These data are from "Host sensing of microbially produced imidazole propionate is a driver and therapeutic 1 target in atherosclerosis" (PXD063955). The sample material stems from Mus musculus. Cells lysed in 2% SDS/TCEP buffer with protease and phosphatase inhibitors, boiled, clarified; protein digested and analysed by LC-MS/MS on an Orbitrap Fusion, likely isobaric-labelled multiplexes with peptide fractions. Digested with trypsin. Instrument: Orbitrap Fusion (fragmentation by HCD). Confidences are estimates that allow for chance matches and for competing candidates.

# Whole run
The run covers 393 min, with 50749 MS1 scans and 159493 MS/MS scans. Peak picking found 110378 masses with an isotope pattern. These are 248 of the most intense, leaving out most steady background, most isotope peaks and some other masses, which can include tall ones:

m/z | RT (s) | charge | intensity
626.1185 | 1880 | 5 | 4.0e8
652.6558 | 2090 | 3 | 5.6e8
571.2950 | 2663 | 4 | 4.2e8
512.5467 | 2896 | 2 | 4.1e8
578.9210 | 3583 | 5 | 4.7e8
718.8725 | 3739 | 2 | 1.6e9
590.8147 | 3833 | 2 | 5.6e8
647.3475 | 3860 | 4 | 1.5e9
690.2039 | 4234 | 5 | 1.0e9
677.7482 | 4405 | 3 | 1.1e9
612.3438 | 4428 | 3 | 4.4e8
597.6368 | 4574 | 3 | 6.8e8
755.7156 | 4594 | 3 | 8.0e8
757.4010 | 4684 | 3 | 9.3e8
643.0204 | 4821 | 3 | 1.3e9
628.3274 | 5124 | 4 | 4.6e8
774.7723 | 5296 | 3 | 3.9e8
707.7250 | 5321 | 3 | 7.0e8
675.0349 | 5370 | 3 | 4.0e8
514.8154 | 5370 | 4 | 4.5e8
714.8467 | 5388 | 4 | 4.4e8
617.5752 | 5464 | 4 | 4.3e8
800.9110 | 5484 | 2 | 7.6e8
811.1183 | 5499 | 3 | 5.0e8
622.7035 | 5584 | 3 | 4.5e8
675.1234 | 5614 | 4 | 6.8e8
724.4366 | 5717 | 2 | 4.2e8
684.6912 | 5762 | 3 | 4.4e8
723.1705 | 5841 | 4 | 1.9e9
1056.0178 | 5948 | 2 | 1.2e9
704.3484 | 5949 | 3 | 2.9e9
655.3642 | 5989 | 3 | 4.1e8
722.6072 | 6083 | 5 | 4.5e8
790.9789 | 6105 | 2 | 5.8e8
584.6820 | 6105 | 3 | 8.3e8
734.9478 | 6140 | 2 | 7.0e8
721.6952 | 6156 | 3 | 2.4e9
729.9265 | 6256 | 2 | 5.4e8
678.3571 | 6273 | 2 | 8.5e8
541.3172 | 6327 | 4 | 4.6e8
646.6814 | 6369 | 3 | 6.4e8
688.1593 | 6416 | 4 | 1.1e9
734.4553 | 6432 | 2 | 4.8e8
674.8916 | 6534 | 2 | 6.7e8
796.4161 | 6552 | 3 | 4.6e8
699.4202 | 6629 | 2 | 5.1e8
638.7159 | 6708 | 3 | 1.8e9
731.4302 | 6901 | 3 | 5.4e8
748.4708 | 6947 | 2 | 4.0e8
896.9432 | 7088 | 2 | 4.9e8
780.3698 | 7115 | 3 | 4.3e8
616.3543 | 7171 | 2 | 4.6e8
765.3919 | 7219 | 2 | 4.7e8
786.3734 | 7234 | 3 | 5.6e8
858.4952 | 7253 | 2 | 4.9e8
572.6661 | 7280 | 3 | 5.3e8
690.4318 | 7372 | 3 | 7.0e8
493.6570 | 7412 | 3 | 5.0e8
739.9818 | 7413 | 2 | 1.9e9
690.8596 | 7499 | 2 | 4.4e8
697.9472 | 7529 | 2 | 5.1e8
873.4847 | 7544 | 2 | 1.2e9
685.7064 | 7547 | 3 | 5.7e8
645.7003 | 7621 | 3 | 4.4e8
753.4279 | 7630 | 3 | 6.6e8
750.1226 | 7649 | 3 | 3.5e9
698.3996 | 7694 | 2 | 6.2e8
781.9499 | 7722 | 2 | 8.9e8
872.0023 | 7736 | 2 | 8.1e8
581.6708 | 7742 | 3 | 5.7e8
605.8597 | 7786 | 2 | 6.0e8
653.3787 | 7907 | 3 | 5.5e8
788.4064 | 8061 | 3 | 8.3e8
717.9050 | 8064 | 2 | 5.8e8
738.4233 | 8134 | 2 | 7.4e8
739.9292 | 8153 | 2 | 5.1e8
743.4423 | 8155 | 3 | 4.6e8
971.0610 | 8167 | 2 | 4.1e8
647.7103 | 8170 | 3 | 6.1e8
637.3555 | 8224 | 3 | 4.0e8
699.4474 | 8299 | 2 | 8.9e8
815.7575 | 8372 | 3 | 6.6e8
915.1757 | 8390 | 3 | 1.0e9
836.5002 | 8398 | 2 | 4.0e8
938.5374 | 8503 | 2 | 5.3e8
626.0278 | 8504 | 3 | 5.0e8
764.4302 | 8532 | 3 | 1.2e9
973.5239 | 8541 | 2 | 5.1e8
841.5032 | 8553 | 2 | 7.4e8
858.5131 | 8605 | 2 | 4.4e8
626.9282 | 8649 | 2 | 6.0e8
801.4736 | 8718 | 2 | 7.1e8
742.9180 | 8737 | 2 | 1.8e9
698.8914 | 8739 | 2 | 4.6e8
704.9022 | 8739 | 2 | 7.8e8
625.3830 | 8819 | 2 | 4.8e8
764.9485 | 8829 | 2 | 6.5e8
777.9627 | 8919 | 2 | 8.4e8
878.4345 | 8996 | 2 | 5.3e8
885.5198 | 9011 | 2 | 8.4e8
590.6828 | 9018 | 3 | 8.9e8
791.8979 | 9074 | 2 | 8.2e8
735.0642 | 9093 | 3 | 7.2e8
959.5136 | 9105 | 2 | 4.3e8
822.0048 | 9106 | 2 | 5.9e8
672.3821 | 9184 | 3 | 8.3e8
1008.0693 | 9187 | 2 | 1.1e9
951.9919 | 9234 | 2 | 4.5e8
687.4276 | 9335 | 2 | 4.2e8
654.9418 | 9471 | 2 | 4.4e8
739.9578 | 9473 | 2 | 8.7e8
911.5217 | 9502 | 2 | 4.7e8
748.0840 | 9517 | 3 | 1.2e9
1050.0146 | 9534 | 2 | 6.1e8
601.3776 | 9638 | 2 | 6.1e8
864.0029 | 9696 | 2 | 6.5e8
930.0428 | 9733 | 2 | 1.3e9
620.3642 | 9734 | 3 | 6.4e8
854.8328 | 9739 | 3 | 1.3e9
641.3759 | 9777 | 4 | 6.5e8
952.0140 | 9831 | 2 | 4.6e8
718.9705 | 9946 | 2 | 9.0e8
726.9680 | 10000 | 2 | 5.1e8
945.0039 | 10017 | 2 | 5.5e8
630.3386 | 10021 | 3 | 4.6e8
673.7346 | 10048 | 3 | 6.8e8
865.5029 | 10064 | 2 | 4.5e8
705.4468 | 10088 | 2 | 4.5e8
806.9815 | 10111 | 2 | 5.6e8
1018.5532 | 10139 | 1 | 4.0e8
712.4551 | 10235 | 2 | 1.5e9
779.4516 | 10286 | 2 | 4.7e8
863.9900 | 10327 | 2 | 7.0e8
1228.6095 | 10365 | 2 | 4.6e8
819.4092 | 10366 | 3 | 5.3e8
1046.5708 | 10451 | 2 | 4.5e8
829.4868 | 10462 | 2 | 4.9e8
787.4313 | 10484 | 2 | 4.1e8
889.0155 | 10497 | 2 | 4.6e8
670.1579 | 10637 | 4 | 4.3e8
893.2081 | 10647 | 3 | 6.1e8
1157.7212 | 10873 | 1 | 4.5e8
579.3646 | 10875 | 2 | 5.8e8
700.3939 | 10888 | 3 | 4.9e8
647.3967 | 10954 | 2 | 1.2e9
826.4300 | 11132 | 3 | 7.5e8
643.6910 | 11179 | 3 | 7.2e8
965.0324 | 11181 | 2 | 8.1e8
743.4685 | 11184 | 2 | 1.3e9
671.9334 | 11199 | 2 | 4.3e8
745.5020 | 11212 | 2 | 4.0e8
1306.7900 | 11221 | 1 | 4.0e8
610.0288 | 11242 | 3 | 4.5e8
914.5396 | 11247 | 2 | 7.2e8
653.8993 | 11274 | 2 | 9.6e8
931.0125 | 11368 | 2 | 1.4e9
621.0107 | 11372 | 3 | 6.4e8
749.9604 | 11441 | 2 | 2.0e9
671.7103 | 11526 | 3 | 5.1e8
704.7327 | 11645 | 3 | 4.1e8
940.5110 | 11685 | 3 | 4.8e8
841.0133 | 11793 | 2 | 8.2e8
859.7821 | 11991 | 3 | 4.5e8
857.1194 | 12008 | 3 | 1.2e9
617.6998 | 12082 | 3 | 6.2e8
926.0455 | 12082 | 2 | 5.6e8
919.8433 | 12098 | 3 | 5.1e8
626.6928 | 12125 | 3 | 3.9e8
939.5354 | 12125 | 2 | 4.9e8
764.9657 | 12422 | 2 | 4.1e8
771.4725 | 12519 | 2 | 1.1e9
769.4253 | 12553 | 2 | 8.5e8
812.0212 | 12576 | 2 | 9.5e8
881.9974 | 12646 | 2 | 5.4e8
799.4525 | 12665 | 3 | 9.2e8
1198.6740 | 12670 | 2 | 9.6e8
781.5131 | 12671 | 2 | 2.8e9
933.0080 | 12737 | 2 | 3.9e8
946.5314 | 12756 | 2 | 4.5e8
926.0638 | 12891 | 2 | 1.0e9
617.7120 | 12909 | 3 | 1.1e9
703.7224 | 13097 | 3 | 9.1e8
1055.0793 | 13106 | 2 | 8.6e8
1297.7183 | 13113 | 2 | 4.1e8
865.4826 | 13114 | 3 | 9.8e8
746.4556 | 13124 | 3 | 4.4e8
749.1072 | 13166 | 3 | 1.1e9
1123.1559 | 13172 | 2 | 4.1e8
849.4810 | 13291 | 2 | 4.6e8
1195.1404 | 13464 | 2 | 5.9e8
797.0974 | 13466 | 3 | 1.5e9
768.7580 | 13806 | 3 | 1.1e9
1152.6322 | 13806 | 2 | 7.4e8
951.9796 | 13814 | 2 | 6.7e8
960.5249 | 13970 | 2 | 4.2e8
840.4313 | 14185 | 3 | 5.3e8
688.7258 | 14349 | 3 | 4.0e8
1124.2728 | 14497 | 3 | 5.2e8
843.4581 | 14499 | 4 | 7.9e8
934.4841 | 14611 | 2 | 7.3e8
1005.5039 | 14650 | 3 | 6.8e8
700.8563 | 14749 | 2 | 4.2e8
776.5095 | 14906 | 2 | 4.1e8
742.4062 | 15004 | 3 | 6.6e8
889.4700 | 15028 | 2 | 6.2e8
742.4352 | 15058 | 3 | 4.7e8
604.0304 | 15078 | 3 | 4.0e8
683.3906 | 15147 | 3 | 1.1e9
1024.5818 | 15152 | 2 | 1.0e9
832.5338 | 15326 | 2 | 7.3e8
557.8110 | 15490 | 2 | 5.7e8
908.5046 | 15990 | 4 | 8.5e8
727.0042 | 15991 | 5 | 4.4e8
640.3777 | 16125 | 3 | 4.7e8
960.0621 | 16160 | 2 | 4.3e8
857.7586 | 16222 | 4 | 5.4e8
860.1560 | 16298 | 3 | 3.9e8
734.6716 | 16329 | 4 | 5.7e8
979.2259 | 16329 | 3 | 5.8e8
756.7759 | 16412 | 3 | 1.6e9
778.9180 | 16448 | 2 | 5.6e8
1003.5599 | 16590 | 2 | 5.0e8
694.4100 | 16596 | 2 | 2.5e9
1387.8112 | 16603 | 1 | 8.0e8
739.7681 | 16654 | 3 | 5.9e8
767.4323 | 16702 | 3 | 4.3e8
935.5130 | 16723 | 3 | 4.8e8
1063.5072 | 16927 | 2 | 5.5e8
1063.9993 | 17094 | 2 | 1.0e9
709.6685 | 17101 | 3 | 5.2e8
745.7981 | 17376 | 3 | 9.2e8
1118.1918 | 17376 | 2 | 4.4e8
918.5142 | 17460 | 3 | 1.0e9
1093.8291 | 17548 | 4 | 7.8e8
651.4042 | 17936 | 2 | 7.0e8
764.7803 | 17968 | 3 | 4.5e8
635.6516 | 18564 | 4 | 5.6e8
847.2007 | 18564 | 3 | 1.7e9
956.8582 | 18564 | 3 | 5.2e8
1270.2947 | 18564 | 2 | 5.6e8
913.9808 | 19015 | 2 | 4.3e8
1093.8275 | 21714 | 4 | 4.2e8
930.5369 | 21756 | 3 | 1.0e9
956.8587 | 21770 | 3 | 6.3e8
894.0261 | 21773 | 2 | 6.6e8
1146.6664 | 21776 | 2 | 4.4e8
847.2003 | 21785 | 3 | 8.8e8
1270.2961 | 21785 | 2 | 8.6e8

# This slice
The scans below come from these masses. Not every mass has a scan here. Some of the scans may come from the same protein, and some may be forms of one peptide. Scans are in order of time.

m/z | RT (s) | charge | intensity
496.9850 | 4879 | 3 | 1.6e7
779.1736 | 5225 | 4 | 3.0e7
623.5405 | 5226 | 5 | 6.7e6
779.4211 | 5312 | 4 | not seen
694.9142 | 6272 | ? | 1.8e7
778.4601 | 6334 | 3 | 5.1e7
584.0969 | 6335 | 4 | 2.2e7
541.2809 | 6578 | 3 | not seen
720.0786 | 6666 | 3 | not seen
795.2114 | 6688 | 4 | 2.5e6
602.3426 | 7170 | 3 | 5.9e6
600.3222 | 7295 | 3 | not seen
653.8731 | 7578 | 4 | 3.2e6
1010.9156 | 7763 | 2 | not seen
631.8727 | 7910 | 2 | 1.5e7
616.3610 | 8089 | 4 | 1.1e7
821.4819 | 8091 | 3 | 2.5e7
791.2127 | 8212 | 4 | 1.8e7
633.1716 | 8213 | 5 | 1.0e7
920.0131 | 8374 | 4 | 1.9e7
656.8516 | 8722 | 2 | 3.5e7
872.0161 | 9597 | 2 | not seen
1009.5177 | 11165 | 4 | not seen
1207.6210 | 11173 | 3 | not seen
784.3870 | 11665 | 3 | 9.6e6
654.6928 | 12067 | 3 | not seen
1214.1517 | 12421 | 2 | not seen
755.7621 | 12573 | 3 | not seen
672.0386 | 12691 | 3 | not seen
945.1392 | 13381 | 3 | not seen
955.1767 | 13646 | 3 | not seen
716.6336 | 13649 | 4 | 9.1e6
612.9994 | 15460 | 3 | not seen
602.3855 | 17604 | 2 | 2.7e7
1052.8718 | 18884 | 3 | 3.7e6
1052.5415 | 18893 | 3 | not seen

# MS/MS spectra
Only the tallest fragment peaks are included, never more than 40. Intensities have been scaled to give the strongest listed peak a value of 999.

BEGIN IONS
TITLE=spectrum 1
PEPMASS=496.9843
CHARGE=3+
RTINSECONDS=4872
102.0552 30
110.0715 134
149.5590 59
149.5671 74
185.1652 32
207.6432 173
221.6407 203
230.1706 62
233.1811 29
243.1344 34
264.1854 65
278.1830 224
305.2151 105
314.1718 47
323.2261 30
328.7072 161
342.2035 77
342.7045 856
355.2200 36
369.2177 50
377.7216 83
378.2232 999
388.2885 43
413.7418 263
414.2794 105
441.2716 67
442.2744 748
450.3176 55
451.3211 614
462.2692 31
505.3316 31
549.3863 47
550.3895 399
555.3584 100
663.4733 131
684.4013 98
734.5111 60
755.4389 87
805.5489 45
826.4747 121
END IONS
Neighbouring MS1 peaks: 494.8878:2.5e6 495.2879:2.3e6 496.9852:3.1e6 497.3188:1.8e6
Likeliest peptide: [TMTpro]-HLEAALVK[TMTpro], 0.99
Fragment annotation: b4++ (378.2232); b3++ (342.7045); b1+ (442.2744); y1+ (451.3211); y2+ (550.3895); b5++ (413.7418); b2++ (278.1830); b1++ (221.6407); imm(H) (110.0715); y3+ (663.4733); b5+ (826.4747); a1+ (414.2794); whole tag (305.2151); b2+ (555.3584); b3+ (684.4013); b4+ (755.4389); y4+ (734.5111); b4-H2O++ (369.2177); internal-LEA (314.1718); y5+ (805.5489); internal-LE (243.1344); imm(E) (102.0552)

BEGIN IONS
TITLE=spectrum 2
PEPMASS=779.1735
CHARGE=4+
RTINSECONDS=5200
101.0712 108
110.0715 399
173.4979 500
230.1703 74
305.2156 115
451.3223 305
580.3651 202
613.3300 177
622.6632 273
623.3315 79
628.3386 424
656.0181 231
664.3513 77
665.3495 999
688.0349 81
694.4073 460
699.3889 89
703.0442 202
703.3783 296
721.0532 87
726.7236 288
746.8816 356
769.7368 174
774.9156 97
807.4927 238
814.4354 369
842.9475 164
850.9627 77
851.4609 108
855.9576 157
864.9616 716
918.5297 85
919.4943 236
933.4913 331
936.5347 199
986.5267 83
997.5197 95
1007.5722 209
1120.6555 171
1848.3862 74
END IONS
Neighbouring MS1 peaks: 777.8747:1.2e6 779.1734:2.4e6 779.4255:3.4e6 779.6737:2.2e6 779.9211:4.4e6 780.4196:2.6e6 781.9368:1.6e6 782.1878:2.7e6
Likeliest peptide: [TMTpro]-EETPGQRPVVTETHQLAELNEK[TMTpro], 0.99
Fragment annotation: b15+++ (665.3495); b13++ (864.9616); y3+ (694.4073); imm(H) (110.0715); b12++ (814.4354); b14++ (933.4913); y1+ (451.3223); b16+++ isotope (703.3783); b17+++ (726.7236); b14+++ (622.6632); y4+ (807.4927); y6+ (1007.5722); b16+++ (703.0442); y2+ (580.3651); y5+ (936.5347); b18+++ (769.7368); y7+ (1120.6555); b13-H2O++ (855.9576); whole tag (305.2156); imm(Q) (101.0712); precursor-NH3++++ (774.9156); b15++ (997.5197); b10++ (699.3889); y5-H2O+ (918.5297); b3+ (664.3513)

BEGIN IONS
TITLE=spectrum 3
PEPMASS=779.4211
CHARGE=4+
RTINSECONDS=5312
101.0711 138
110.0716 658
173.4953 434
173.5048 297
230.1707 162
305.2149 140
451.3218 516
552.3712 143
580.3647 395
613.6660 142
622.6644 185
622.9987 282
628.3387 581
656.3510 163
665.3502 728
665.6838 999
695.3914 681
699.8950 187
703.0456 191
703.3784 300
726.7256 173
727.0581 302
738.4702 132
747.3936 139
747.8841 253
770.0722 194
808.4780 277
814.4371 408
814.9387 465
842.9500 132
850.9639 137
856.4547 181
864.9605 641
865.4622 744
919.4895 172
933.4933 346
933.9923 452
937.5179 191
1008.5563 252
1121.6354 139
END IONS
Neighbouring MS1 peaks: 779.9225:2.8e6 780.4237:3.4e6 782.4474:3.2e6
Compared with scan 2, this peptide measures about 0.99 Da heavier. Shared peaks include that scan's b13++, b14++, b14+++, b15+++, b16+++, b17+++, y1+ and y2+. Moved by the same mass: that scan's y3+ to 695.3914, y4+ to 808.4780, y5+ to 937.5179, y6+ to 1008.5563, y7+ to 1121.6354.
Likeliest peptide: [TMTpro]-EETPGQRPVVTETHQLAELN[Deamidated]EK[TMTpro], 0.90
Fragment annotation: b15+++ isotope (665.6838); b13++ isotope (865.4622); b15+++ (665.3502); y3+ (695.3914); imm(H) (110.0716); b13++ (864.9605); y1+ (451.3218); b12++ isotope (814.9387); b14++ isotope (933.9923); b12++ (814.4371); y2+ (580.3647); b14++ (933.4933); b17+++ isotope (727.0581); b16+++ isotope (703.3784); b14+++ isotope (622.9987); y4+ (808.4780); y6+ (1008.5563); y5+ (937.5179); b16+++ (703.0456); b14+++ (622.6644); b13-NH3++ (856.4547); b17+++ (726.7256); whole tag (305.2149); y7+ (1121.6354); imm(Q) (101.0711)

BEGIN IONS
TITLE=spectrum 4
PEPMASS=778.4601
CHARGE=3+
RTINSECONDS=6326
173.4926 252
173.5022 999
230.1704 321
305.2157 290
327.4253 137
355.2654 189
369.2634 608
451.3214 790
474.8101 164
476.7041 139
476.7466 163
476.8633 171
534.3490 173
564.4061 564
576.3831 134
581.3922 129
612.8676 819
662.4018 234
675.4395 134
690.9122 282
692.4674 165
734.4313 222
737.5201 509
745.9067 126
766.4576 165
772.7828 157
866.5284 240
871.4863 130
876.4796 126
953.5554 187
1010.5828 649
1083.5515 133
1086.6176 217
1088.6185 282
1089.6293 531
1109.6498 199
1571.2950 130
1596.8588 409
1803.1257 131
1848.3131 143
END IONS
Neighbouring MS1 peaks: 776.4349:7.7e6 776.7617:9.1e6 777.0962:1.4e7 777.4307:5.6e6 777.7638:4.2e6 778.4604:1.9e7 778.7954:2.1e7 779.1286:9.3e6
Likeliest peptide: [TMTpro]-K[TMTpro]PNFEVGSSSQLK[TMTpro], 0.99
Fragment annotation: b5++ (612.8676); y1+ (451.3214); y7+ (1010.5828); b1++ (369.2634); y2+ (564.4061); b1+ (737.5201); y12+ (1596.8588); whole tag (305.2157); b7++ (690.9122); y5+ (866.5284); b6++ (662.4018); b8++ (734.4313); y8+ (1109.6498); y6+ (953.5554); y3+ (692.4674); b3++ (474.8101); precursor-NH3+++ (772.7828); y3-NH3+ (675.4395); b11-H2O++ (876.4796)

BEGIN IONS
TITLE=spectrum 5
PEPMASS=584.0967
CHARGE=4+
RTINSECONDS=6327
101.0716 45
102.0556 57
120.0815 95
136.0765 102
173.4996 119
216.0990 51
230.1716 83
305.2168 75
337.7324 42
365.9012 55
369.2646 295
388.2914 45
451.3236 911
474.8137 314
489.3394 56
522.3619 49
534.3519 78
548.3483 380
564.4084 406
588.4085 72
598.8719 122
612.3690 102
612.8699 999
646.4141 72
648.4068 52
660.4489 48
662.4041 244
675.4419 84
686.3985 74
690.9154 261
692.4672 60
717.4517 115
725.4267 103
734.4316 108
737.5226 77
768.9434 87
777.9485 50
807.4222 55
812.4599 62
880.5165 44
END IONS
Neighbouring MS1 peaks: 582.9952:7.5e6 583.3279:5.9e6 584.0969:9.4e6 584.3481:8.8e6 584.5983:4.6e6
Same neutral mass as scan 4, in a different charge state and at about the same time. Shared peaks include that scan's b3++, b5++, b6++, b7++, b8++, y1+, y2+ and y3+.
Likeliest peptide: [TMTpro]-K[TMTpro]PNFEVGSSSQLK[TMTpro], 0.99
Fragment annotation: b5++ (612.8699); y1+ (451.3236); y2+ (564.4084); b4++ (548.3483); b3++ (474.8137); b1++ (369.2646); b7++ (690.9154); b6++ (662.4041); b8++ (734.4316); b8-H2O++ (725.4267); imm(F) (120.0815); b9-H2O++ (768.9434); y3-NH3+ (675.4419); b1+ (737.5226); whole tag (305.2168); b10-H2O++ (812.4599); y3+ (692.4672); imm(E) (102.0556); internal-SQ (216.0990); b9++ (777.9485); imm(Q) (101.0716)

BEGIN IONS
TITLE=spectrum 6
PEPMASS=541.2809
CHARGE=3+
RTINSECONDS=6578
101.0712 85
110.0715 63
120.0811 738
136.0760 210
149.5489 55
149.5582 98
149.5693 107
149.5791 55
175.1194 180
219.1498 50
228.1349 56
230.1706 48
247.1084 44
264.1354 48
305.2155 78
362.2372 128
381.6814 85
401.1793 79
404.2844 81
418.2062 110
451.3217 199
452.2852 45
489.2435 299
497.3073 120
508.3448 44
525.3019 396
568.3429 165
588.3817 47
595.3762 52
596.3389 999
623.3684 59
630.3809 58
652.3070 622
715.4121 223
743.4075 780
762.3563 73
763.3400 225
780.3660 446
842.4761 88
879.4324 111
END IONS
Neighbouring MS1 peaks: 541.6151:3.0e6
Likeliest peptide: [TMTpro]-GYAFVQYANER, 0.99
Fragment annotation: b3+ (596.3389); b4+ (743.4075); imm(F) (120.0811); y5+ (652.3070); y6+ (780.3660); b2+ (525.3019); y4+ (489.2435); y6-NH3+ (763.3400); a4+ (715.4121); imm(Y) (136.0760); y1+ (175.1194); a3+ (568.3429); b1+ (362.2372); a2+ (497.3073); y7+ (879.4324); y3+ (418.2062); b5+ (842.4761); imm(Q) (101.0712); y6-H2O++ (381.6814); y3-NH3+ (401.1793); whole tag (305.2155); y6-H2O+ (762.3563); internal-VQ (228.1349)

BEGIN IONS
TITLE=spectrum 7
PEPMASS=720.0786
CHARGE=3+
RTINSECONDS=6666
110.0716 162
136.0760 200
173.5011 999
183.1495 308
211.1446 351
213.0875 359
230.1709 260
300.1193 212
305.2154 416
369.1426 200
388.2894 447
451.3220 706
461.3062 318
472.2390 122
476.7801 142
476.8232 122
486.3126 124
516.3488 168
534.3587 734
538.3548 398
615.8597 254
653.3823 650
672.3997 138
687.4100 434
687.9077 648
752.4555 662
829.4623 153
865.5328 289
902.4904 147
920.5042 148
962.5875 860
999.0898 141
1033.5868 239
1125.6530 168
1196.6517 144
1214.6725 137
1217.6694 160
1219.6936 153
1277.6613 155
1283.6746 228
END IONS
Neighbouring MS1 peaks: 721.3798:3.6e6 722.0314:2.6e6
Likeliest peptide: TK[TMTpro]PDSSIYPLVDSK[TMTpro], 0.99
Fragment annotation: y6+ (962.5875); b2+ (534.3587); y1+ (451.3220); y4+ (752.4555); y3+ (653.3823); whole tag (305.2154); y2+ (538.3548); internal-PD (213.0875); internal-PL (211.1446); internal-PL-CO (183.1495); y5+ (865.5328); b7+ (1033.5868); internal-PDS (300.1193); imm(Y) (136.0760); y7+ (1125.6530); b2-H2O+ (516.3488); b6+ (920.5042); b6-H2O+ (902.4904); b8+ (1196.6517)

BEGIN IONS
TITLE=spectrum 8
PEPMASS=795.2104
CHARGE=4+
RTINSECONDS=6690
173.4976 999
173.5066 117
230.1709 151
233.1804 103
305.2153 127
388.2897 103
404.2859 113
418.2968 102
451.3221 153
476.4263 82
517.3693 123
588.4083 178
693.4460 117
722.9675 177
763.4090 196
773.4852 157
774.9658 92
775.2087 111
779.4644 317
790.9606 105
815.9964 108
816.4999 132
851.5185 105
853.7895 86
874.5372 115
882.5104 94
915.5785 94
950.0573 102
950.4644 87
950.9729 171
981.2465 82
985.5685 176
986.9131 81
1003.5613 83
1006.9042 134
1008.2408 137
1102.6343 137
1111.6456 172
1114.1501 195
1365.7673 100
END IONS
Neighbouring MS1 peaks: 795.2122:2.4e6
Likeliest peptide: [TMTpro]-VLAGQTLDINM[Oxidation]AGEPK[TMTpro]PNRPK[TMTpro], 0.99
Fragment annotation: b3+ (588.4083); y7++ (722.9675); b5+ (773.4852); y1+ (451.3221); b8+ (1102.6343); y9++ isotope (816.4999); whole tag (305.2153); b2+ (517.3693); b6+ (874.5372); b1+ (404.2859); y9++ (815.9964); y10++ (851.5185); precursor-NH3++++ (790.9606); y5+ (915.5785)

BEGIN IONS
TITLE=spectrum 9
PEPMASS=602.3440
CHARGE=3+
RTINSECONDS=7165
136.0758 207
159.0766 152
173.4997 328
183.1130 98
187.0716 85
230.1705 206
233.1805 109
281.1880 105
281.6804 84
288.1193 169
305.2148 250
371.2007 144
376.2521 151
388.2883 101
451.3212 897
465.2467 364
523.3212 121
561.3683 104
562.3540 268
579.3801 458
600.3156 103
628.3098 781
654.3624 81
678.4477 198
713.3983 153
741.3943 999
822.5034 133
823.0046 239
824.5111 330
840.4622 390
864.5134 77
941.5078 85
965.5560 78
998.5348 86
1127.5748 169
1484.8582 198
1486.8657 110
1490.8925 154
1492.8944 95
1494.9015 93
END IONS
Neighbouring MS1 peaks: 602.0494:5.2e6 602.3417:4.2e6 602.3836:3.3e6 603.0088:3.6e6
Likeliest peptide: [TMTpro]-C[Carbamidomethyl]YLVTGEVQK[TMTpro], 0.99
Fragment annotation: b3+ (741.3943); y1+ (451.3212); b2+ (628.3098); y2+ (579.3801); b4+ (840.4622); b1+ (465.2467); y2-NH3+ (562.3540); whole tag (305.2148); imm(Y) (136.0758); y3+ (678.4477); internal-TGE (288.1193); b7+ (1127.5748); a3+ (713.3983); internal-TG (159.0766); y2-H2O+ (561.3683); a2+ (600.3156); b6+ (998.5348); internal-GE (187.0716); b5+ (941.5078); y2-NH3++ (281.6804); y6+ (965.5560); y5+ (864.5134)

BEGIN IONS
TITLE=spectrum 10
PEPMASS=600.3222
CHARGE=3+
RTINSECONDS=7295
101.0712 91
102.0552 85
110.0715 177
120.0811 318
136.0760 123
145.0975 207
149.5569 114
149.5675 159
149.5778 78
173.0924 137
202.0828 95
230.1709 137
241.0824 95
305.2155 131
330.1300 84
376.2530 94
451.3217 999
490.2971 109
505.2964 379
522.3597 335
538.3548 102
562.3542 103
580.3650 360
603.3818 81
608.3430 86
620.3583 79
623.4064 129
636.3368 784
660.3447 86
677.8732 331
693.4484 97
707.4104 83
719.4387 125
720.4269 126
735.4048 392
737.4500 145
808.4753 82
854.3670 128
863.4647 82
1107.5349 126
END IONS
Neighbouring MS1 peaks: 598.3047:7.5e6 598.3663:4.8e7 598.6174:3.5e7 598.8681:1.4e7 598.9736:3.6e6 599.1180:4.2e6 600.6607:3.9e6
Likeliest peptide: no reliable match

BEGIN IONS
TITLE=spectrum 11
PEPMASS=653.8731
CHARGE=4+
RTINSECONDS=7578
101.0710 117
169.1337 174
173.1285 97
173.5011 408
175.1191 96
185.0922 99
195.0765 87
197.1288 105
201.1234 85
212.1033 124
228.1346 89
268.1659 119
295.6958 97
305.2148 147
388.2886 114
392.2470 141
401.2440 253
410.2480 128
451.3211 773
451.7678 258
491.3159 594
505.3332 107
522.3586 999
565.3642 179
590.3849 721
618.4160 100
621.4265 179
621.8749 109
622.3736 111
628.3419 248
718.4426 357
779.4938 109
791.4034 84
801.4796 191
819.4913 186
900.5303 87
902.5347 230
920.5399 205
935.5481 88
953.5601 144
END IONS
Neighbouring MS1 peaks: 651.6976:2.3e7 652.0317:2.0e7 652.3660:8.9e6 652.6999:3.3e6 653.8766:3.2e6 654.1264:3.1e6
Likeliest peptide: [TMTpro]-SVVQTTPVAGSQSLSSGTVAK[TMTpro], 0.99
Fragment annotation: y2+ (522.3586); y1+ (451.3211); b3+ (590.3849); b2+ (491.3159); b4+ (718.4426); b6-H2O+ (902.5347); b6+ (920.5399); b5-H2O+ (801.4796); b5+ (819.4913); y3+ (621.4265); internal-PV-CO (169.1337); whole tag (305.2148); y7+ (953.5601); b1+ (392.2470); internal-PVA (268.1659); imm(Q) (101.0710); y5+ (779.4938); y2-NH3+ (505.3332); internal-PV (197.1288); internal-SL-CO (173.1285); internal-VQ (228.1346); y7-H2O+ (935.5481); internal-SL (201.1234)

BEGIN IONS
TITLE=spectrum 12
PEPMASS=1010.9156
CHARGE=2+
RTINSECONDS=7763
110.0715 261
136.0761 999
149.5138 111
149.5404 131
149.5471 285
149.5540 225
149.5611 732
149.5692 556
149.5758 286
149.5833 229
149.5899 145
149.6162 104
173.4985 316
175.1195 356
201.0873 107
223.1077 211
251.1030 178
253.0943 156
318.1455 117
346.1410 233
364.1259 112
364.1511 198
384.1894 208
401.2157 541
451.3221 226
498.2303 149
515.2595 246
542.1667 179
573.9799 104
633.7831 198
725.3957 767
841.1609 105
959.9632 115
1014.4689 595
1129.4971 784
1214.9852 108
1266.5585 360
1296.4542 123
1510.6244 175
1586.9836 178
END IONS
Likeliest peptide: [Acetyl]-ASYFDEHDC[Carbamidomethyl]EPLNPER, 0.90
Fragment annotation: imm(Y) (136.0761); y9+ (1129.4971); y6+ (725.3957); y8+ (1014.4689); y3+ (401.2157); y10+ (1266.5585); y1+ (175.1195); imm(H) (110.0715); y4+ (515.2595); b3-H2O+ (346.1410); internal-SY-CO (223.1077); y3-NH3+ (384.1894); y10++ (633.7831); b3+ (364.1511); internal-EHDC[Carbamidomethyl] (542.1667); internal-SY (251.1030); y12+ (1510.6244); internal-HD (253.0943); y4-NH3+ (498.2303); b10+ (1296.4542); b2+ (201.0873)

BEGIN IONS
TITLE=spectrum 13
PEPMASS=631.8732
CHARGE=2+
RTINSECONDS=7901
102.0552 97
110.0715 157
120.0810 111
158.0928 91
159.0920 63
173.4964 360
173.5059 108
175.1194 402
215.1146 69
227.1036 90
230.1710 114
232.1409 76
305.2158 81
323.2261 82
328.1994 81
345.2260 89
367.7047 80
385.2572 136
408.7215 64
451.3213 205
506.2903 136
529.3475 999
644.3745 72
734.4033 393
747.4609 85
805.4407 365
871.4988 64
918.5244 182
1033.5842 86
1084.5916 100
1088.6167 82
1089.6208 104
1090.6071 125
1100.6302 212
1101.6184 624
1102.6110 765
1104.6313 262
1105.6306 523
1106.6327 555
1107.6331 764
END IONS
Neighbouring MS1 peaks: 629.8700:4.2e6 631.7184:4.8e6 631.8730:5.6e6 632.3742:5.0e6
Likeliest peptide: [TMTpro]-SNIDALLGR, 0.99
Fragment annotation: y5+ (529.3475); y1+ (175.1194); b4+ (734.4033); b5+ (805.4407); b6+ (918.5244); b2+ (506.2903); y1-NH3+ (158.0928); y3+ (345.2260); whole tag (305.2158); y3-NH3+ (328.1994); y2+ (232.1409); y6+ (644.3745); y2-NH3+ (215.1146); y8+ (871.4988)

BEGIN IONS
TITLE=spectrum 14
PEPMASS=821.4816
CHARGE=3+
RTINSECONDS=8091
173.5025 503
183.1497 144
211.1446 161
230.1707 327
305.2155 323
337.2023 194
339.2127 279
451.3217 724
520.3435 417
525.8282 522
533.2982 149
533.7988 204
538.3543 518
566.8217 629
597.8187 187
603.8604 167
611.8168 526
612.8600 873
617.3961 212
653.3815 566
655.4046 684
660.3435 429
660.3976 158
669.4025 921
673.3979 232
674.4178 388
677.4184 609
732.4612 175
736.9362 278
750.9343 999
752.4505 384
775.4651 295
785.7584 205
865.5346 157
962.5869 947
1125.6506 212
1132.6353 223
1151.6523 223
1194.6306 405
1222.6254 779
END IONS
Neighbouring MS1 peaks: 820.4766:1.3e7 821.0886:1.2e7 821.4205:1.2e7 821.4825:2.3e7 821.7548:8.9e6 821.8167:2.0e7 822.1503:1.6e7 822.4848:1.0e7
Relative to scan 7, this peptide measures about 304.21 Da heavier. Recurring here: that scan's y1+, y2+, y3+, y4+, y5+, y6+ and y7+.
Likeliest peptide: [TMTpro]-TK[TMTpro]PDSSIYPLVDSK[TMTpro], 0.99
Fragment annotation: b8++ (750.9343); y6+ (962.5869); b7++ (669.4025); b6++ (612.8600); y1+ (451.3217); y3+ (653.3815); b4++ (525.8282); y2+ (538.3543); y2-H2O+ (520.3435); y4+ (752.4505); whole tag (305.2155); y7+ (1125.6506); b6-H2O++ (603.8604); internal-PL (211.1446); b7-H2O++ (660.3976); y5+ (865.5346); internal-PL-CO (183.1497)

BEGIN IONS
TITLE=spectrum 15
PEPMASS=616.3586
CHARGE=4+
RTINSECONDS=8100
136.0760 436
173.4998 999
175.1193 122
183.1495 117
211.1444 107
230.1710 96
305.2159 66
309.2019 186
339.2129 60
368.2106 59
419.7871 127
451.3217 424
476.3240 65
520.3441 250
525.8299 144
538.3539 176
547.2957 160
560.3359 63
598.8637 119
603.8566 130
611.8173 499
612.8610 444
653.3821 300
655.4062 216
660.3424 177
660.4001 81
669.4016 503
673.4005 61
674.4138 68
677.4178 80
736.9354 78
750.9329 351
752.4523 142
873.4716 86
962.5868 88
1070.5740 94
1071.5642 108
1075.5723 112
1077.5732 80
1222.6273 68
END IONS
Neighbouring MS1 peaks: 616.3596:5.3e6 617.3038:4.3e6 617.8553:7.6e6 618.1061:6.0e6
The same neutral mass as scan 14, in a different charge state and at about the same time. The peaks in common include scan 14's b6++, b7++, b8++, y1+, y2+, y3+, y4+ and y6+.
Likeliest peptide: [TMTpro]-TK[TMTpro]PDSSIYPLVDSK[TMTpro], 0.90
Fragment annotation: b7++ (669.4016); b6++ (612.8610); imm(Y) (136.0760); y1+ (451.3217); b8++ (750.9329); y3+ (653.3821); y2-H2O+ (520.3441); y2+ (538.3539); b4++ (525.8299); y4+ (752.4523); b6-H2O++ (603.8566); b2++ (419.7871); internal-PL-CO (183.1495); internal-PL (211.1444); y6+ (962.5868); b7-H2O++ (660.4001); whole tag (305.2159); b5-H2O++ (560.3359)

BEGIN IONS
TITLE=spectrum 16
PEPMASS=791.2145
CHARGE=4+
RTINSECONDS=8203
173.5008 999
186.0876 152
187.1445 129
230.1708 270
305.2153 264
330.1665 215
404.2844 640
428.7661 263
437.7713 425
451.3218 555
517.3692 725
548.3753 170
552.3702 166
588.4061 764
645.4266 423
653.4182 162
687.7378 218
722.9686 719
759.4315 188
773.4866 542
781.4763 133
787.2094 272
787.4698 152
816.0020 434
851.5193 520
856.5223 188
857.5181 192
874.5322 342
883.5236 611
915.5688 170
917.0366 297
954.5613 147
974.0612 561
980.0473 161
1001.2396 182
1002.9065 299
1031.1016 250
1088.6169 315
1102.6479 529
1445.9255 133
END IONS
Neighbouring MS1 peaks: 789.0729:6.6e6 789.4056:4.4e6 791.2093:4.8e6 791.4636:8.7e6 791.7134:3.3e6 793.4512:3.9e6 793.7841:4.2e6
Compared with scan 8, the neutral mass is about 15.98 Da lighter. Recurring here: scan 8's b5+, b6+, b8+, y1+, y5+, y7++, y9++ and y10++.
Likeliest peptide: [TMTpro]-VLAGQTLDINMAGEPK[TMTpro]PNRPK[TMTpro], 0.99
Fragment annotation: b3+ (588.4061); b2+ (517.3692); y7++ (722.9686); b1+ (404.2844); y12++ (974.0612); y1+ (451.3218); b5+ (773.4866); b8+ (1102.6479); y10++ (851.5193); y9++ (816.0020); b4+ (645.4266); b6+ (874.5322); y11++ (917.0366); whole tag (305.2153); internal-TLD (330.1665); b6-H2O+ isotope (857.5181); b6-H2O+ (856.5223); y2+ (548.3753); y5+ (915.5688); internal-GQ (186.0876)

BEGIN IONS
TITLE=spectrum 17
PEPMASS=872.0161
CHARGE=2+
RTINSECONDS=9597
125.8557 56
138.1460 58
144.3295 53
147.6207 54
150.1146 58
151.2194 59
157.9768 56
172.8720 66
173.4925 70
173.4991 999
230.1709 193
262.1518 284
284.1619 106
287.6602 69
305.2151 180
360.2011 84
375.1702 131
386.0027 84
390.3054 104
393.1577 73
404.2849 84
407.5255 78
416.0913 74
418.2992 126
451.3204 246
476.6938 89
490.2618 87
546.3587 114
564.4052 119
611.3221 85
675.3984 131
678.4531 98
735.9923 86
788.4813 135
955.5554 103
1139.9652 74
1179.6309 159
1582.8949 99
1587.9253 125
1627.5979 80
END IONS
Likeliest peptide: [TMTpro]-LQELNYNLK[TMTpro], 0.99
Fragment annotation: y1+ (451.3204); whole tag (305.2151); b7+ (1179.6309); b4+ (788.4813); b3+ (675.3984); b1+ (418.2992); y2+ (564.4052); b2+ (546.3587); a1+ (390.3054); y5+ (955.5554); y3+ (678.4531)

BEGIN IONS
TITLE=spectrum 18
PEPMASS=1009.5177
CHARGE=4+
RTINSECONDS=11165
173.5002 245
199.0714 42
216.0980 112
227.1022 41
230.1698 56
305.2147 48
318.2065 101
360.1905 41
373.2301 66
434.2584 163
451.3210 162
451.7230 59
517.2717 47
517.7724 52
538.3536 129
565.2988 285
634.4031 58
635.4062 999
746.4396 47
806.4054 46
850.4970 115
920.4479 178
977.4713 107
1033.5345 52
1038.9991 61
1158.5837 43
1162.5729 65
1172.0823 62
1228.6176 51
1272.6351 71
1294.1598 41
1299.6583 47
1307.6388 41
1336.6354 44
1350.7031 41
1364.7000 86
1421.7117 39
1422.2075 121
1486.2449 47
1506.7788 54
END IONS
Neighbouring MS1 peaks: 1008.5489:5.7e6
Likeliest peptide: [TMTpro]-EMPGSNIESSPEVEERPAVLSALDQSQSQPSK[TMTpro], 0.90
Fragment annotation: y3+ (635.4062); b2+ (565.2988); b6+ (920.4479); b1+ (434.2584); y1+ (451.3210); y2+ (538.3536); b24++ isotope (1422.2075); y5+ (850.4970); internal-QS (216.0980); y3++ (318.2065); y4-H2O++ (373.2301); b8+ (1162.5729); b19++ (1172.0823); b7+ (1033.5345); b20++ (1228.6176); whole tag (305.2147); y4-NH3+ (746.4396); b5+ (806.4054); b10+ (1336.6354); internal-PE (227.1022); b24++ (1421.7117)

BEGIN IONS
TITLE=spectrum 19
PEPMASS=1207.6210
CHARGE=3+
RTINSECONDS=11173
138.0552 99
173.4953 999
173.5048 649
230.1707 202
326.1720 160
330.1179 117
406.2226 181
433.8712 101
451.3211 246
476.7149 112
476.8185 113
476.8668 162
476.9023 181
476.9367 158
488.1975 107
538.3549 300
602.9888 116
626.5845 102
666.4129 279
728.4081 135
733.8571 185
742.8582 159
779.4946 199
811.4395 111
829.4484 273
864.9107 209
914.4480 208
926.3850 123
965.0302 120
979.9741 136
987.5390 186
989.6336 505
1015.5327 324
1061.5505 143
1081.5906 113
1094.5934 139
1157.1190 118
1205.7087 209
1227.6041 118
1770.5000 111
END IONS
Likeliest peptide: [TMTpro]-GHTQTWPDTSSPEVMQTQVESPLLQSK[TMTpro] at M+1, 0.80 / [TMTpro]-GHTQTWPDTSSPEVMQTQ[Deamidated]VESPLLQSK[TMTpro], 0.10 / [TMTpro]-GHTQTWPDTSSPEVMQ[Deamidated]TQVESPLLQSK[TMTpro], 0.05
Fragment annotation (best match): y6+ (989.6336); b6+ (1015.5327); y2+ (538.3549); y3+ (666.4129); b5+ (829.4484); y1+ (451.3211); y8+ (1205.7087); b13++ (864.9107); b14++ (914.4480); y4+ (779.4946); a6+ (987.5390); b5-H2O++ (406.2226); internal-PEV (326.1720); b11-H2O++ (742.8582); y17-NH3++ (1094.5934); b15++ (979.9741); b4+ (728.4081); b8+ (1227.6041); b5-H2O+ (811.4395); internal-PDTSS (488.1975)

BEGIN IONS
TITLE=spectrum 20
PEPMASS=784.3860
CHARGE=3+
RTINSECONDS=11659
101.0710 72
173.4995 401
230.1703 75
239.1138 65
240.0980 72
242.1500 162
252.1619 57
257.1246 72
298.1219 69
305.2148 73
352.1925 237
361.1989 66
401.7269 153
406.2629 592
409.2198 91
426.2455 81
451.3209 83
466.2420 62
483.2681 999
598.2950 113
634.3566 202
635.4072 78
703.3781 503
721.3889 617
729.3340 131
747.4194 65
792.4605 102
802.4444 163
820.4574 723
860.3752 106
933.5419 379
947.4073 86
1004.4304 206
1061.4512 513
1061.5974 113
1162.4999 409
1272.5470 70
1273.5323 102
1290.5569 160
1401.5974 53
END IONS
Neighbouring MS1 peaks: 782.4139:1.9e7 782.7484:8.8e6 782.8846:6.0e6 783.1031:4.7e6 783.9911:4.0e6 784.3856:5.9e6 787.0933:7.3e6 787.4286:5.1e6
Likeliest peptide: [TMTpro]-TPMSVLQQTGGSMMDGPGPR, 0.99
Fragment annotation: y5+ (483.2681); b5+ (820.4574); b4+ (721.3889); b1+ (406.2629); y11+ (1061.4512); b4-H2O+ (703.3781); y12+ (1162.4999); b6+ (933.5419); y10+ (1004.4304); b3+ (634.3566); b5-H2O+ (802.4444); internal-LQ (242.1500); y13+ (1290.5569); y7+ (729.3340); y6+ (598.2950); b7+ (1061.5974); y8+ (860.3752); a5+ (792.4605); y13-NH3+ (1273.5323); y4-NH3+ (409.2198); y9+ (947.4073); y4+ (426.2455); whole tag (305.2148); internal-QQ (257.1246); imm(Q) (101.0710); y13-H2O+ (1272.5470); y5-NH3+ (466.2420); y14-NH3+ (1401.5974)

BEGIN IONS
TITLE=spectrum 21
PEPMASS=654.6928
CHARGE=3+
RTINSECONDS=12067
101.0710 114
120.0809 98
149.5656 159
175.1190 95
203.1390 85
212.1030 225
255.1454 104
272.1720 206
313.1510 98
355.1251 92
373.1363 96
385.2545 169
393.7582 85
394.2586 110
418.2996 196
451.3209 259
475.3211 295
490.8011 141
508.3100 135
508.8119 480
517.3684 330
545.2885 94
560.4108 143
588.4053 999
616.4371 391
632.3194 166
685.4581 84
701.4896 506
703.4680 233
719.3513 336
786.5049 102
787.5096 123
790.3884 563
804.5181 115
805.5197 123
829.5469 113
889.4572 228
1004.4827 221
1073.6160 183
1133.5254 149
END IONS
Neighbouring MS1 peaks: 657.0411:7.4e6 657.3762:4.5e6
Likeliest peptide: [TMTpro]-LGLIQEDVASSC[Carbamidomethyl]IPR, 0.99
Fragment annotation: b3+ (588.4053); y7+ (790.3884); b4+ (701.4896); y6+ (719.3513); b2+ (475.3211); y8+ (889.4572); y9+ (1004.4827); y2+ (272.1720); b1+ (418.2996); b7+ (1073.6160); y3+ (385.2545); y5+ (632.3194); y10+ (1133.5254); a3+ (560.4108); imm(Q) (101.0710); b5+ (829.5469); y2-NH3+ (255.1454); internal-QED (373.1363); y1+ (175.1190); y4+ (545.2885); internal-QED-H2O (355.1251)

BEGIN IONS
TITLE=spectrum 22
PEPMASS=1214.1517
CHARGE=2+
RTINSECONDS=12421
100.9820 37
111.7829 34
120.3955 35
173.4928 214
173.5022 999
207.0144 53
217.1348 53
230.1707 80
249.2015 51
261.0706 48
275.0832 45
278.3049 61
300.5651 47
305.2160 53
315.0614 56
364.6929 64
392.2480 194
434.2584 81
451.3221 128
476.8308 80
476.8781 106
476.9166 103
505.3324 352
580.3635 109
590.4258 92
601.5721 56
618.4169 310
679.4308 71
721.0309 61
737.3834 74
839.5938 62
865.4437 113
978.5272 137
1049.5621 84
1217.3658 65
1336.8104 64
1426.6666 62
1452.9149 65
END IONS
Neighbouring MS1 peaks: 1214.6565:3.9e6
Likeliest peptide: [TMTpro]-SLLPNSSQDELMEVEK[TMTpro], 0.90
Fragment annotation: b2+ (505.3324); b3+ (618.4169); b1+ (392.2480); y1+ (451.3221); y2+ (580.3635); a3+ (590.4258); y3+ (679.4308); whole tag (305.2160)

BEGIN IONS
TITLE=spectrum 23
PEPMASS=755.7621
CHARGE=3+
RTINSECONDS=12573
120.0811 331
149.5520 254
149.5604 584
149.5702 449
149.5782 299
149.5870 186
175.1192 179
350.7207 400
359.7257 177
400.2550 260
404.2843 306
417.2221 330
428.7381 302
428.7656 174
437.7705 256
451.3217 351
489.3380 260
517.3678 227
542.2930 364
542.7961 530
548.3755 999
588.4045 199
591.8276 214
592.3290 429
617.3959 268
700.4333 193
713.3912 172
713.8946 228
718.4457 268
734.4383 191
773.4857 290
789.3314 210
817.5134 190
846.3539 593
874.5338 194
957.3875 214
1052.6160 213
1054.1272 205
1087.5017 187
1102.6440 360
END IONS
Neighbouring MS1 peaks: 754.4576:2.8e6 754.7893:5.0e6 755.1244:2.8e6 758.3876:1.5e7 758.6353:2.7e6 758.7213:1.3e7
Relative to scan 16, this peptide measures about 896.56 Da lighter. Shared peaks include scan 16's b1+, b2+, b3+, b5+, b6+, b8+, y1+ and y2+.
Likeliest peptide: [TMTpro]-VLAGQTLDINMAGEPK[TMTpro], 0.99
Fragment annotation: y2+ (548.3755); b8+ (1102.6440); y1+ (451.3217); b1+ (404.2843); b5+ (773.4857); b2+ (517.3678); b3+ (588.4045); b6+ (874.5338); y4+ (734.4383)

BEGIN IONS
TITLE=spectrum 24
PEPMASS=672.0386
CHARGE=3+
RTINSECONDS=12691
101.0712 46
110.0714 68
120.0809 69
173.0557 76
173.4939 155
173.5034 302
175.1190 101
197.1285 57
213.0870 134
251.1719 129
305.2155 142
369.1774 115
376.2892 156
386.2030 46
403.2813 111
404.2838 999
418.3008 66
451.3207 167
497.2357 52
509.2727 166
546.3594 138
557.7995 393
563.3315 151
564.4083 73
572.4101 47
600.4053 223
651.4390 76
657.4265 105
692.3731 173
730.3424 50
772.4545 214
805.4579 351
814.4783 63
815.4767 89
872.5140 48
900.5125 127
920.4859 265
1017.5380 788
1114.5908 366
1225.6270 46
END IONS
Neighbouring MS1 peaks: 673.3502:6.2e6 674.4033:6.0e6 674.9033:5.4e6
Likeliest peptide: [TMTpro]-VPVGDQPPDIEFQIR, 0.99
Fragment annotation: b1+ (404.2838); y8+ (1017.5380); y9++ (557.7995); y9+ (1114.5908); y6+ (805.4579); y7+ (920.4859); b3+ (600.4053); b5+ (772.4545); y5+ (692.3731); y8++ (509.2727); a1+ (376.2892); y4+ (563.3315); whole tag (305.2155); internal-PD (213.0870); b6+ (900.5125); internal-PVGD (369.1774); b4+ (657.4265); y1+ (175.1190); internal-GD (173.0557); imm(F) (120.0809); internal-PV (197.1285); internal-PVGDQ (497.2357); internal-PDIEFQ (730.3424); a6+ (872.5140); a3+ (572.4101); y10-NH3+ (1225.6270); imm(Q) (101.0712)

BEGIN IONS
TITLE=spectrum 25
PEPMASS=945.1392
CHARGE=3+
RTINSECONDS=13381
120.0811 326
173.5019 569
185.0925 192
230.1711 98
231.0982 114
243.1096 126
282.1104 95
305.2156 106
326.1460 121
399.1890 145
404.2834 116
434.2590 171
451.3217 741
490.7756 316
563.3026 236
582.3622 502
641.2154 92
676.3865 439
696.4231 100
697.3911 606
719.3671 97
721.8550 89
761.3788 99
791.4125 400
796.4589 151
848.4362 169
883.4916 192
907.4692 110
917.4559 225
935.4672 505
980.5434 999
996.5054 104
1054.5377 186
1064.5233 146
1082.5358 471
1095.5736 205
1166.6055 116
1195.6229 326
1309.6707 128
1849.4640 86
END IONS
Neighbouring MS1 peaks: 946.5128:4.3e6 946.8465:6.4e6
Likeliest peptide: [TMTpro]-EELN[Deamidated]GSFLNQTEADPSVDMK[TMTpro], 0.99
Fragment annotation: y6+ (980.5434); y1+ (451.3217); y3+ (697.3911); b6+ (935.4672); y2+ (582.3622); b7+ (1082.5358); b3+ (676.3865); b4+ (791.4125); imm(F) (120.0811); b8+ (1195.6229); y6++ (490.7756); b2+ (563.3026); b6-H2O+ (917.4559); y7+ (1095.5736); internal-PS (185.0925); y5+ (883.4916); a7+ (1054.5377); b1+ (434.2590); b5+ (848.4362); y4+ (796.4589); b7-H2O+ (1064.5233); internal-DPSV (399.1890); b9+ (1309.6707); internal-NQ (243.1096); y8+ (1166.6055); internal-TE (231.0982); a6+ (907.4692); whole tag (305.2156)

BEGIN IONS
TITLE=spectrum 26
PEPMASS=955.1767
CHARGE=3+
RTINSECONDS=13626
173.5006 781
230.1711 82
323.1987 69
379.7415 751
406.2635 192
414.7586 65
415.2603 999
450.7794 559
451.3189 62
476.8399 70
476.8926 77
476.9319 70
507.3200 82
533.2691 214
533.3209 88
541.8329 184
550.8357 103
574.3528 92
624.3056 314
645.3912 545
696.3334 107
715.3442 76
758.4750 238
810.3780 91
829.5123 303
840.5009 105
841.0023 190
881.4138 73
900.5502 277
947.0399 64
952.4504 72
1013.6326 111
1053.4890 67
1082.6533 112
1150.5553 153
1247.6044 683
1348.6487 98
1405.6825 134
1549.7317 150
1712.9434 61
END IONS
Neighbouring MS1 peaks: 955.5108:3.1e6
Likeliest peptide: [TMTpro]-TPAALAALSLTGSGTPPTAANYPSSSR, 0.99
Fragment annotation: y12+ (1247.6044); b4+ (645.3912); y12++ (624.3056); b6+ (829.5123); b7+ (900.5502); b5+ (758.4750); y5+ (533.2691); b1+ (406.2635); y11+ (1150.5553); y16+ (1549.7317); y14+ (1405.6825); b9-H2O+ (1082.6533); b8+ (1013.6326); y6+ (696.3334); y13+ (1348.6487); b3+ (574.3528); y7+ (810.3780); y8+ (881.4138); y9+ (952.4504); y10+ (1053.4890)

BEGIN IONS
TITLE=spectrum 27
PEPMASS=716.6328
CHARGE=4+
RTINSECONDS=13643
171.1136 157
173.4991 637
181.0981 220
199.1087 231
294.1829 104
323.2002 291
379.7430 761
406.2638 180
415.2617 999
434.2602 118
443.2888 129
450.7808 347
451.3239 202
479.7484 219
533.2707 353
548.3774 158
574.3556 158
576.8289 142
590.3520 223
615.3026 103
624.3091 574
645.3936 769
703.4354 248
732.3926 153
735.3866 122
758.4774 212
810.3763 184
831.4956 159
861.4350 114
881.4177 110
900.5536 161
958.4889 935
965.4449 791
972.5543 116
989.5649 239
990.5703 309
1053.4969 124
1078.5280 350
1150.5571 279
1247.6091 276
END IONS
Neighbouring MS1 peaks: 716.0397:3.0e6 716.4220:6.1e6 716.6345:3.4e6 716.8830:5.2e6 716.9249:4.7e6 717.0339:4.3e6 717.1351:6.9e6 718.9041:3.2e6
The same neutral mass as scan 26, at another charge and at about the same time. The peaks in common include that scan's b7+, y5+, y7+, y8+, y10+, y11+, y12+ and y12++.
Likeliest peptide: [TMTpro]-TPAALAALSLTGSGTPPTAANYPSSSR, 0.90
Fragment annotation: b4+ (645.3936); y12++ (624.3091); y5+ (533.2707); y11+ (1150.5571); y12+ (1247.6091); b5+ (758.4774); y7+ (810.3763); b1+ (406.2638); b7+ (900.5536); b3+ (574.3556); y10+ (1053.4969); y8+ (881.4177); y12-H2O++ (615.3026)

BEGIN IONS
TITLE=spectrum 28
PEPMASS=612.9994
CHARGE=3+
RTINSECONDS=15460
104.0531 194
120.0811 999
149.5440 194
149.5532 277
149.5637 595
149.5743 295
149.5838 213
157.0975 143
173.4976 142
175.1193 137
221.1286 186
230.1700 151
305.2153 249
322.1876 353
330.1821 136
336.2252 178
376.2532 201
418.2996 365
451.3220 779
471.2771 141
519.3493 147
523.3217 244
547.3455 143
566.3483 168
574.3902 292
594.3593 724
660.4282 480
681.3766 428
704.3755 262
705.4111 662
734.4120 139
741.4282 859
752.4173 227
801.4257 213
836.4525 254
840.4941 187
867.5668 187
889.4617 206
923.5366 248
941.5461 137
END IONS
Likeliest peptide: [TMTpro]-LTADMISPPLGDFR, 0.99
Fragment annotation: imm(F) (120.0811); b4+ (705.4111); b1+ (418.2996); y2+ (322.1876); y6+ (704.3755); b5+ (836.4525); whole tag (305.2153); y7+ (801.4257); imm(M) (104.0531); b2+ (519.3493); y1+ (175.1193)

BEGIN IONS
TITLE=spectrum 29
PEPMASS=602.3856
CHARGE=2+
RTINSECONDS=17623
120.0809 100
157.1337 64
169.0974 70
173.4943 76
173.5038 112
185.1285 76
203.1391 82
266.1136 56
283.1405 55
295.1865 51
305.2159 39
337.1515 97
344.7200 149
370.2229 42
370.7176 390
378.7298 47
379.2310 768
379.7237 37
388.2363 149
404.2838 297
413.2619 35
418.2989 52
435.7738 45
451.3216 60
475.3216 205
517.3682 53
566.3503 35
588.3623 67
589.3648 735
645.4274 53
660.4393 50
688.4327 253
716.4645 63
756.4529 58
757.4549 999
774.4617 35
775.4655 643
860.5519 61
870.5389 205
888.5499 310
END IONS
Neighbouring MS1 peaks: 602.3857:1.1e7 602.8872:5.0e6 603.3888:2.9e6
Likeliest peptide: no confident match

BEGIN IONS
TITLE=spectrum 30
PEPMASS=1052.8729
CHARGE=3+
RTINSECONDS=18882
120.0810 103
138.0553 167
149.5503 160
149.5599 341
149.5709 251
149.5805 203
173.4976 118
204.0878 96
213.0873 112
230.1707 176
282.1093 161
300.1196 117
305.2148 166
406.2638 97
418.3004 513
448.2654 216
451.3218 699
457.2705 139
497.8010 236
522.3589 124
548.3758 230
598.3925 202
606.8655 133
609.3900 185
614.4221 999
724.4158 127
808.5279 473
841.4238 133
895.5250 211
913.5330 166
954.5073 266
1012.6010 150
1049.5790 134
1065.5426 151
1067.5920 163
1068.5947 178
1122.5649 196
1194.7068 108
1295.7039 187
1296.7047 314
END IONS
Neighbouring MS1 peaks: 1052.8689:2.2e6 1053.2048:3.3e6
Likeliest peptide: [TMTpro]-LPVPDSVLSMFPSTEEGPEDDSAK[TMTpro] at M+1, 0.90
Fragment annotation: b3+ (614.4221); y1+ (451.3218); b1+ (418.3004); b6-H2O+ (895.5250); y8+ (1122.5649); y3+ (609.3900); b6+ (913.5330); whole tag (305.2148); internal-PDS-H2O (282.1093); y7+ (1065.5426); b7+ (1012.6010); y4+ (724.4158); y2+ (522.3589); internal-PDS (300.1196); internal-PD (213.0873); b9-H2O+ (1194.7068); imm(F) (120.0810)

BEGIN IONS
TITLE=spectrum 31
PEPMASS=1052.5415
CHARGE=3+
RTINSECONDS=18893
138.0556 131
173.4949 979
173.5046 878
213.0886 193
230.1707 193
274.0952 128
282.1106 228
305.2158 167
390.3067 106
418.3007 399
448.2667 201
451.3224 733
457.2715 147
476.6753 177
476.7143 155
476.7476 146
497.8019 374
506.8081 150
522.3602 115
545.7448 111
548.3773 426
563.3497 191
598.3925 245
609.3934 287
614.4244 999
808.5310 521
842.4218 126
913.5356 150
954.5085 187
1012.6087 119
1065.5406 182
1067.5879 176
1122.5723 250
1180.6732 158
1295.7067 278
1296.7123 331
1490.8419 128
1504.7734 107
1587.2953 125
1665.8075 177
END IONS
Likeliest peptide: [TMTpro]-LPVPDSVLSMFPSTEEGPEDDSAK[TMTpro], 0.90
Fragment annotation: b3+ (614.4244); y1+ (451.3224); b1+ (418.3007); y3+ (609.3934); y8+ (1122.5723); y7+ (1065.5406); y13+ (1665.8075); whole tag (305.2158); b6+ (913.5356); b11+ (1490.8419); b7+ (1012.6087); y2+ (522.3602); a1+ (390.3067)
Likely co-fragmented peptide: [TMTpro]-TFC[Carbamidomethyl]QLILDPIFK[TMTpro]/2 at m/z 1052.11, with y2+ (598.3925); y4+ (808.5310); b5+ (954.5085); b7+ (1180.6732); b8+ (1295.7067)

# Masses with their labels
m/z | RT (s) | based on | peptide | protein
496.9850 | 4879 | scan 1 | [TMTpro]-HLEAALVK[TMTpro] | Srrm2
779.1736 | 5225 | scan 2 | [TMTpro]-EETPGQRPVVTETHQLAELNEK[TMTpro] | Srrm2
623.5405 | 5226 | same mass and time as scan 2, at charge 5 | [TMTpro]-EETPGQRPVVTETHQLAELNEK[TMTpro] | Srrm2
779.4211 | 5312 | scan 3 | [TMTpro]-EETPGQRPVVTETHQLAELN[Deamidated]EK[TMTpro] | Srrm2
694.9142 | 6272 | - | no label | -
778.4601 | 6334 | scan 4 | [TMTpro]-K[TMTpro]PNFEVGSSSQLK[TMTpro] | Ciapin1
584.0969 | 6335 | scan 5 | [TMTpro]-K[TMTpro]PNFEVGSSSQLK[TMTpro] | Ciapin1
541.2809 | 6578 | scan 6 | [TMTpro]-GYAFVQYANER | Raly
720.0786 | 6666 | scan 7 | TK[TMTpro]PDSSIYPLVDSK[TMTpro] | Srrm2
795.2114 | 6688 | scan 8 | [TMTpro]-VLAGQTLDINM[Oxidation]AGEPK[TMTpro]PNRPK[TMTpro] | Raly
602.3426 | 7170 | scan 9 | [TMTpro]-C[Carbamidomethyl]YLVTGEVQK[TMTpro] | Nup160
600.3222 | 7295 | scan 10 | no label | -
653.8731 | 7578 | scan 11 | [TMTpro]-SVVQTTPVAGSQSLSSGTVAK[TMTpro] | Srrm2
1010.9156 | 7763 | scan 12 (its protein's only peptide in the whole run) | [Acetyl]-ASYFDEHDC[Carbamidomethyl]EPLNPER | Rnf181 (rests on one peptide)
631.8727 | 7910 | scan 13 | [TMTpro]-SNIDALLGR | Raly
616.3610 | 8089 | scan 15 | [TMTpro]-TK[TMTpro]PDSSIYPLVDSK[TMTpro] | Srrm2
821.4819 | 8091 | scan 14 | [TMTpro]-TK[TMTpro]PDSSIYPLVDSK[TMTpro] | Srrm2
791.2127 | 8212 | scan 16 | [TMTpro]-VLAGQTLDINMAGEPK[TMTpro]PNRPK[TMTpro] | Raly
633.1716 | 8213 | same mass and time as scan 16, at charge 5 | [TMTpro]-VLAGQTLDINMAGEPK[TMTpro]PNRPK[TMTpro] | Raly
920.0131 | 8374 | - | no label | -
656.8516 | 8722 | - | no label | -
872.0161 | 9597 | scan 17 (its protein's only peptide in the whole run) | [TMTpro]-LQELNYNLK[TMTpro] | Stat1 (rests on one peptide)
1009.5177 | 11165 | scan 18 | [TMTpro]-EMPGSNIESSPEVEERPAVLSALDQSQSQPSK[TMTpro] | Srrm2
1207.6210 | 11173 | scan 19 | [TMTpro]-GHTQTWPDTSSPEVMQTQVESPLLQSK[TMTpro] at M+1 (uncertain) | Srrm2
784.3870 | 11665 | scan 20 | [TMTpro]-TPMSVLQQTGGSMMDGPGPR | Srrm2
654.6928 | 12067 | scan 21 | [TMTpro]-LGLIQEDVASSC[Carbamidomethyl]IPR | Srrm2
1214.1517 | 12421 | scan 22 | [TMTpro]-SLLPNSSQDELMEVEK[TMTpro] | Srrm2
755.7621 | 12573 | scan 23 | [TMTpro]-VLAGQTLDINMAGEPK[TMTpro] | Raly
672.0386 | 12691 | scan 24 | [TMTpro]-VPVGDQPPDIEFQIR | Dnm1
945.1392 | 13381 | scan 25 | [TMTpro]-EELN[Deamidated]GSFLNQTEADPSVDMK[TMTpro] | Srrm2
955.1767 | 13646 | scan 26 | [TMTpro]-TPAALAALSLTGSGTPPTAANYPSSSR | Srrm2
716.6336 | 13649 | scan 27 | [TMTpro]-TPAALAALSLTGSGTPPTAANYPSSSR | Srrm2
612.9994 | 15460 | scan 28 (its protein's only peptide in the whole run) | [TMTpro]-LTADMISPPLGDFR | Cdc42ep1 (rests on one peptide)
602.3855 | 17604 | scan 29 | no label | -
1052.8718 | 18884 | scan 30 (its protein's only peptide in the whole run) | [TMTpro]-LPVPDSVLSMFPSTEEGPEDDSAK[TMTpro] at M+1 | Usb1 (rests on one peptide)
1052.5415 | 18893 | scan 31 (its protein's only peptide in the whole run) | [TMTpro]-LPVPDSVLSMFPSTEEGPEDDSAK[TMTpro] | Usb1 (rests on one peptide)

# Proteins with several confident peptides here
- Scans 1, 2, 3, 7, 11, 14, 15, 18, 19, 20, 21, 22, 25, 26 and 27: 11 peptides of Serine/arginine repetitive matrix protein 2 (Srrm2, Q8BTI8). These scans cover residues 44-51, 109-130, 1028-1054, 1103-1116, 1133-1147, 1188-1203, 1221-1252, 1310-1329, 2096-2115, 2254-2280 and 2416-2436 of its 2703 residues.
- Scans 6, 8, 13, 16 and 23: 4 peptides of RNA-binding protein Raly (Raly, Q64012). These scans cover residues 56-66, 79-99 and 199-207 of its 312 residues.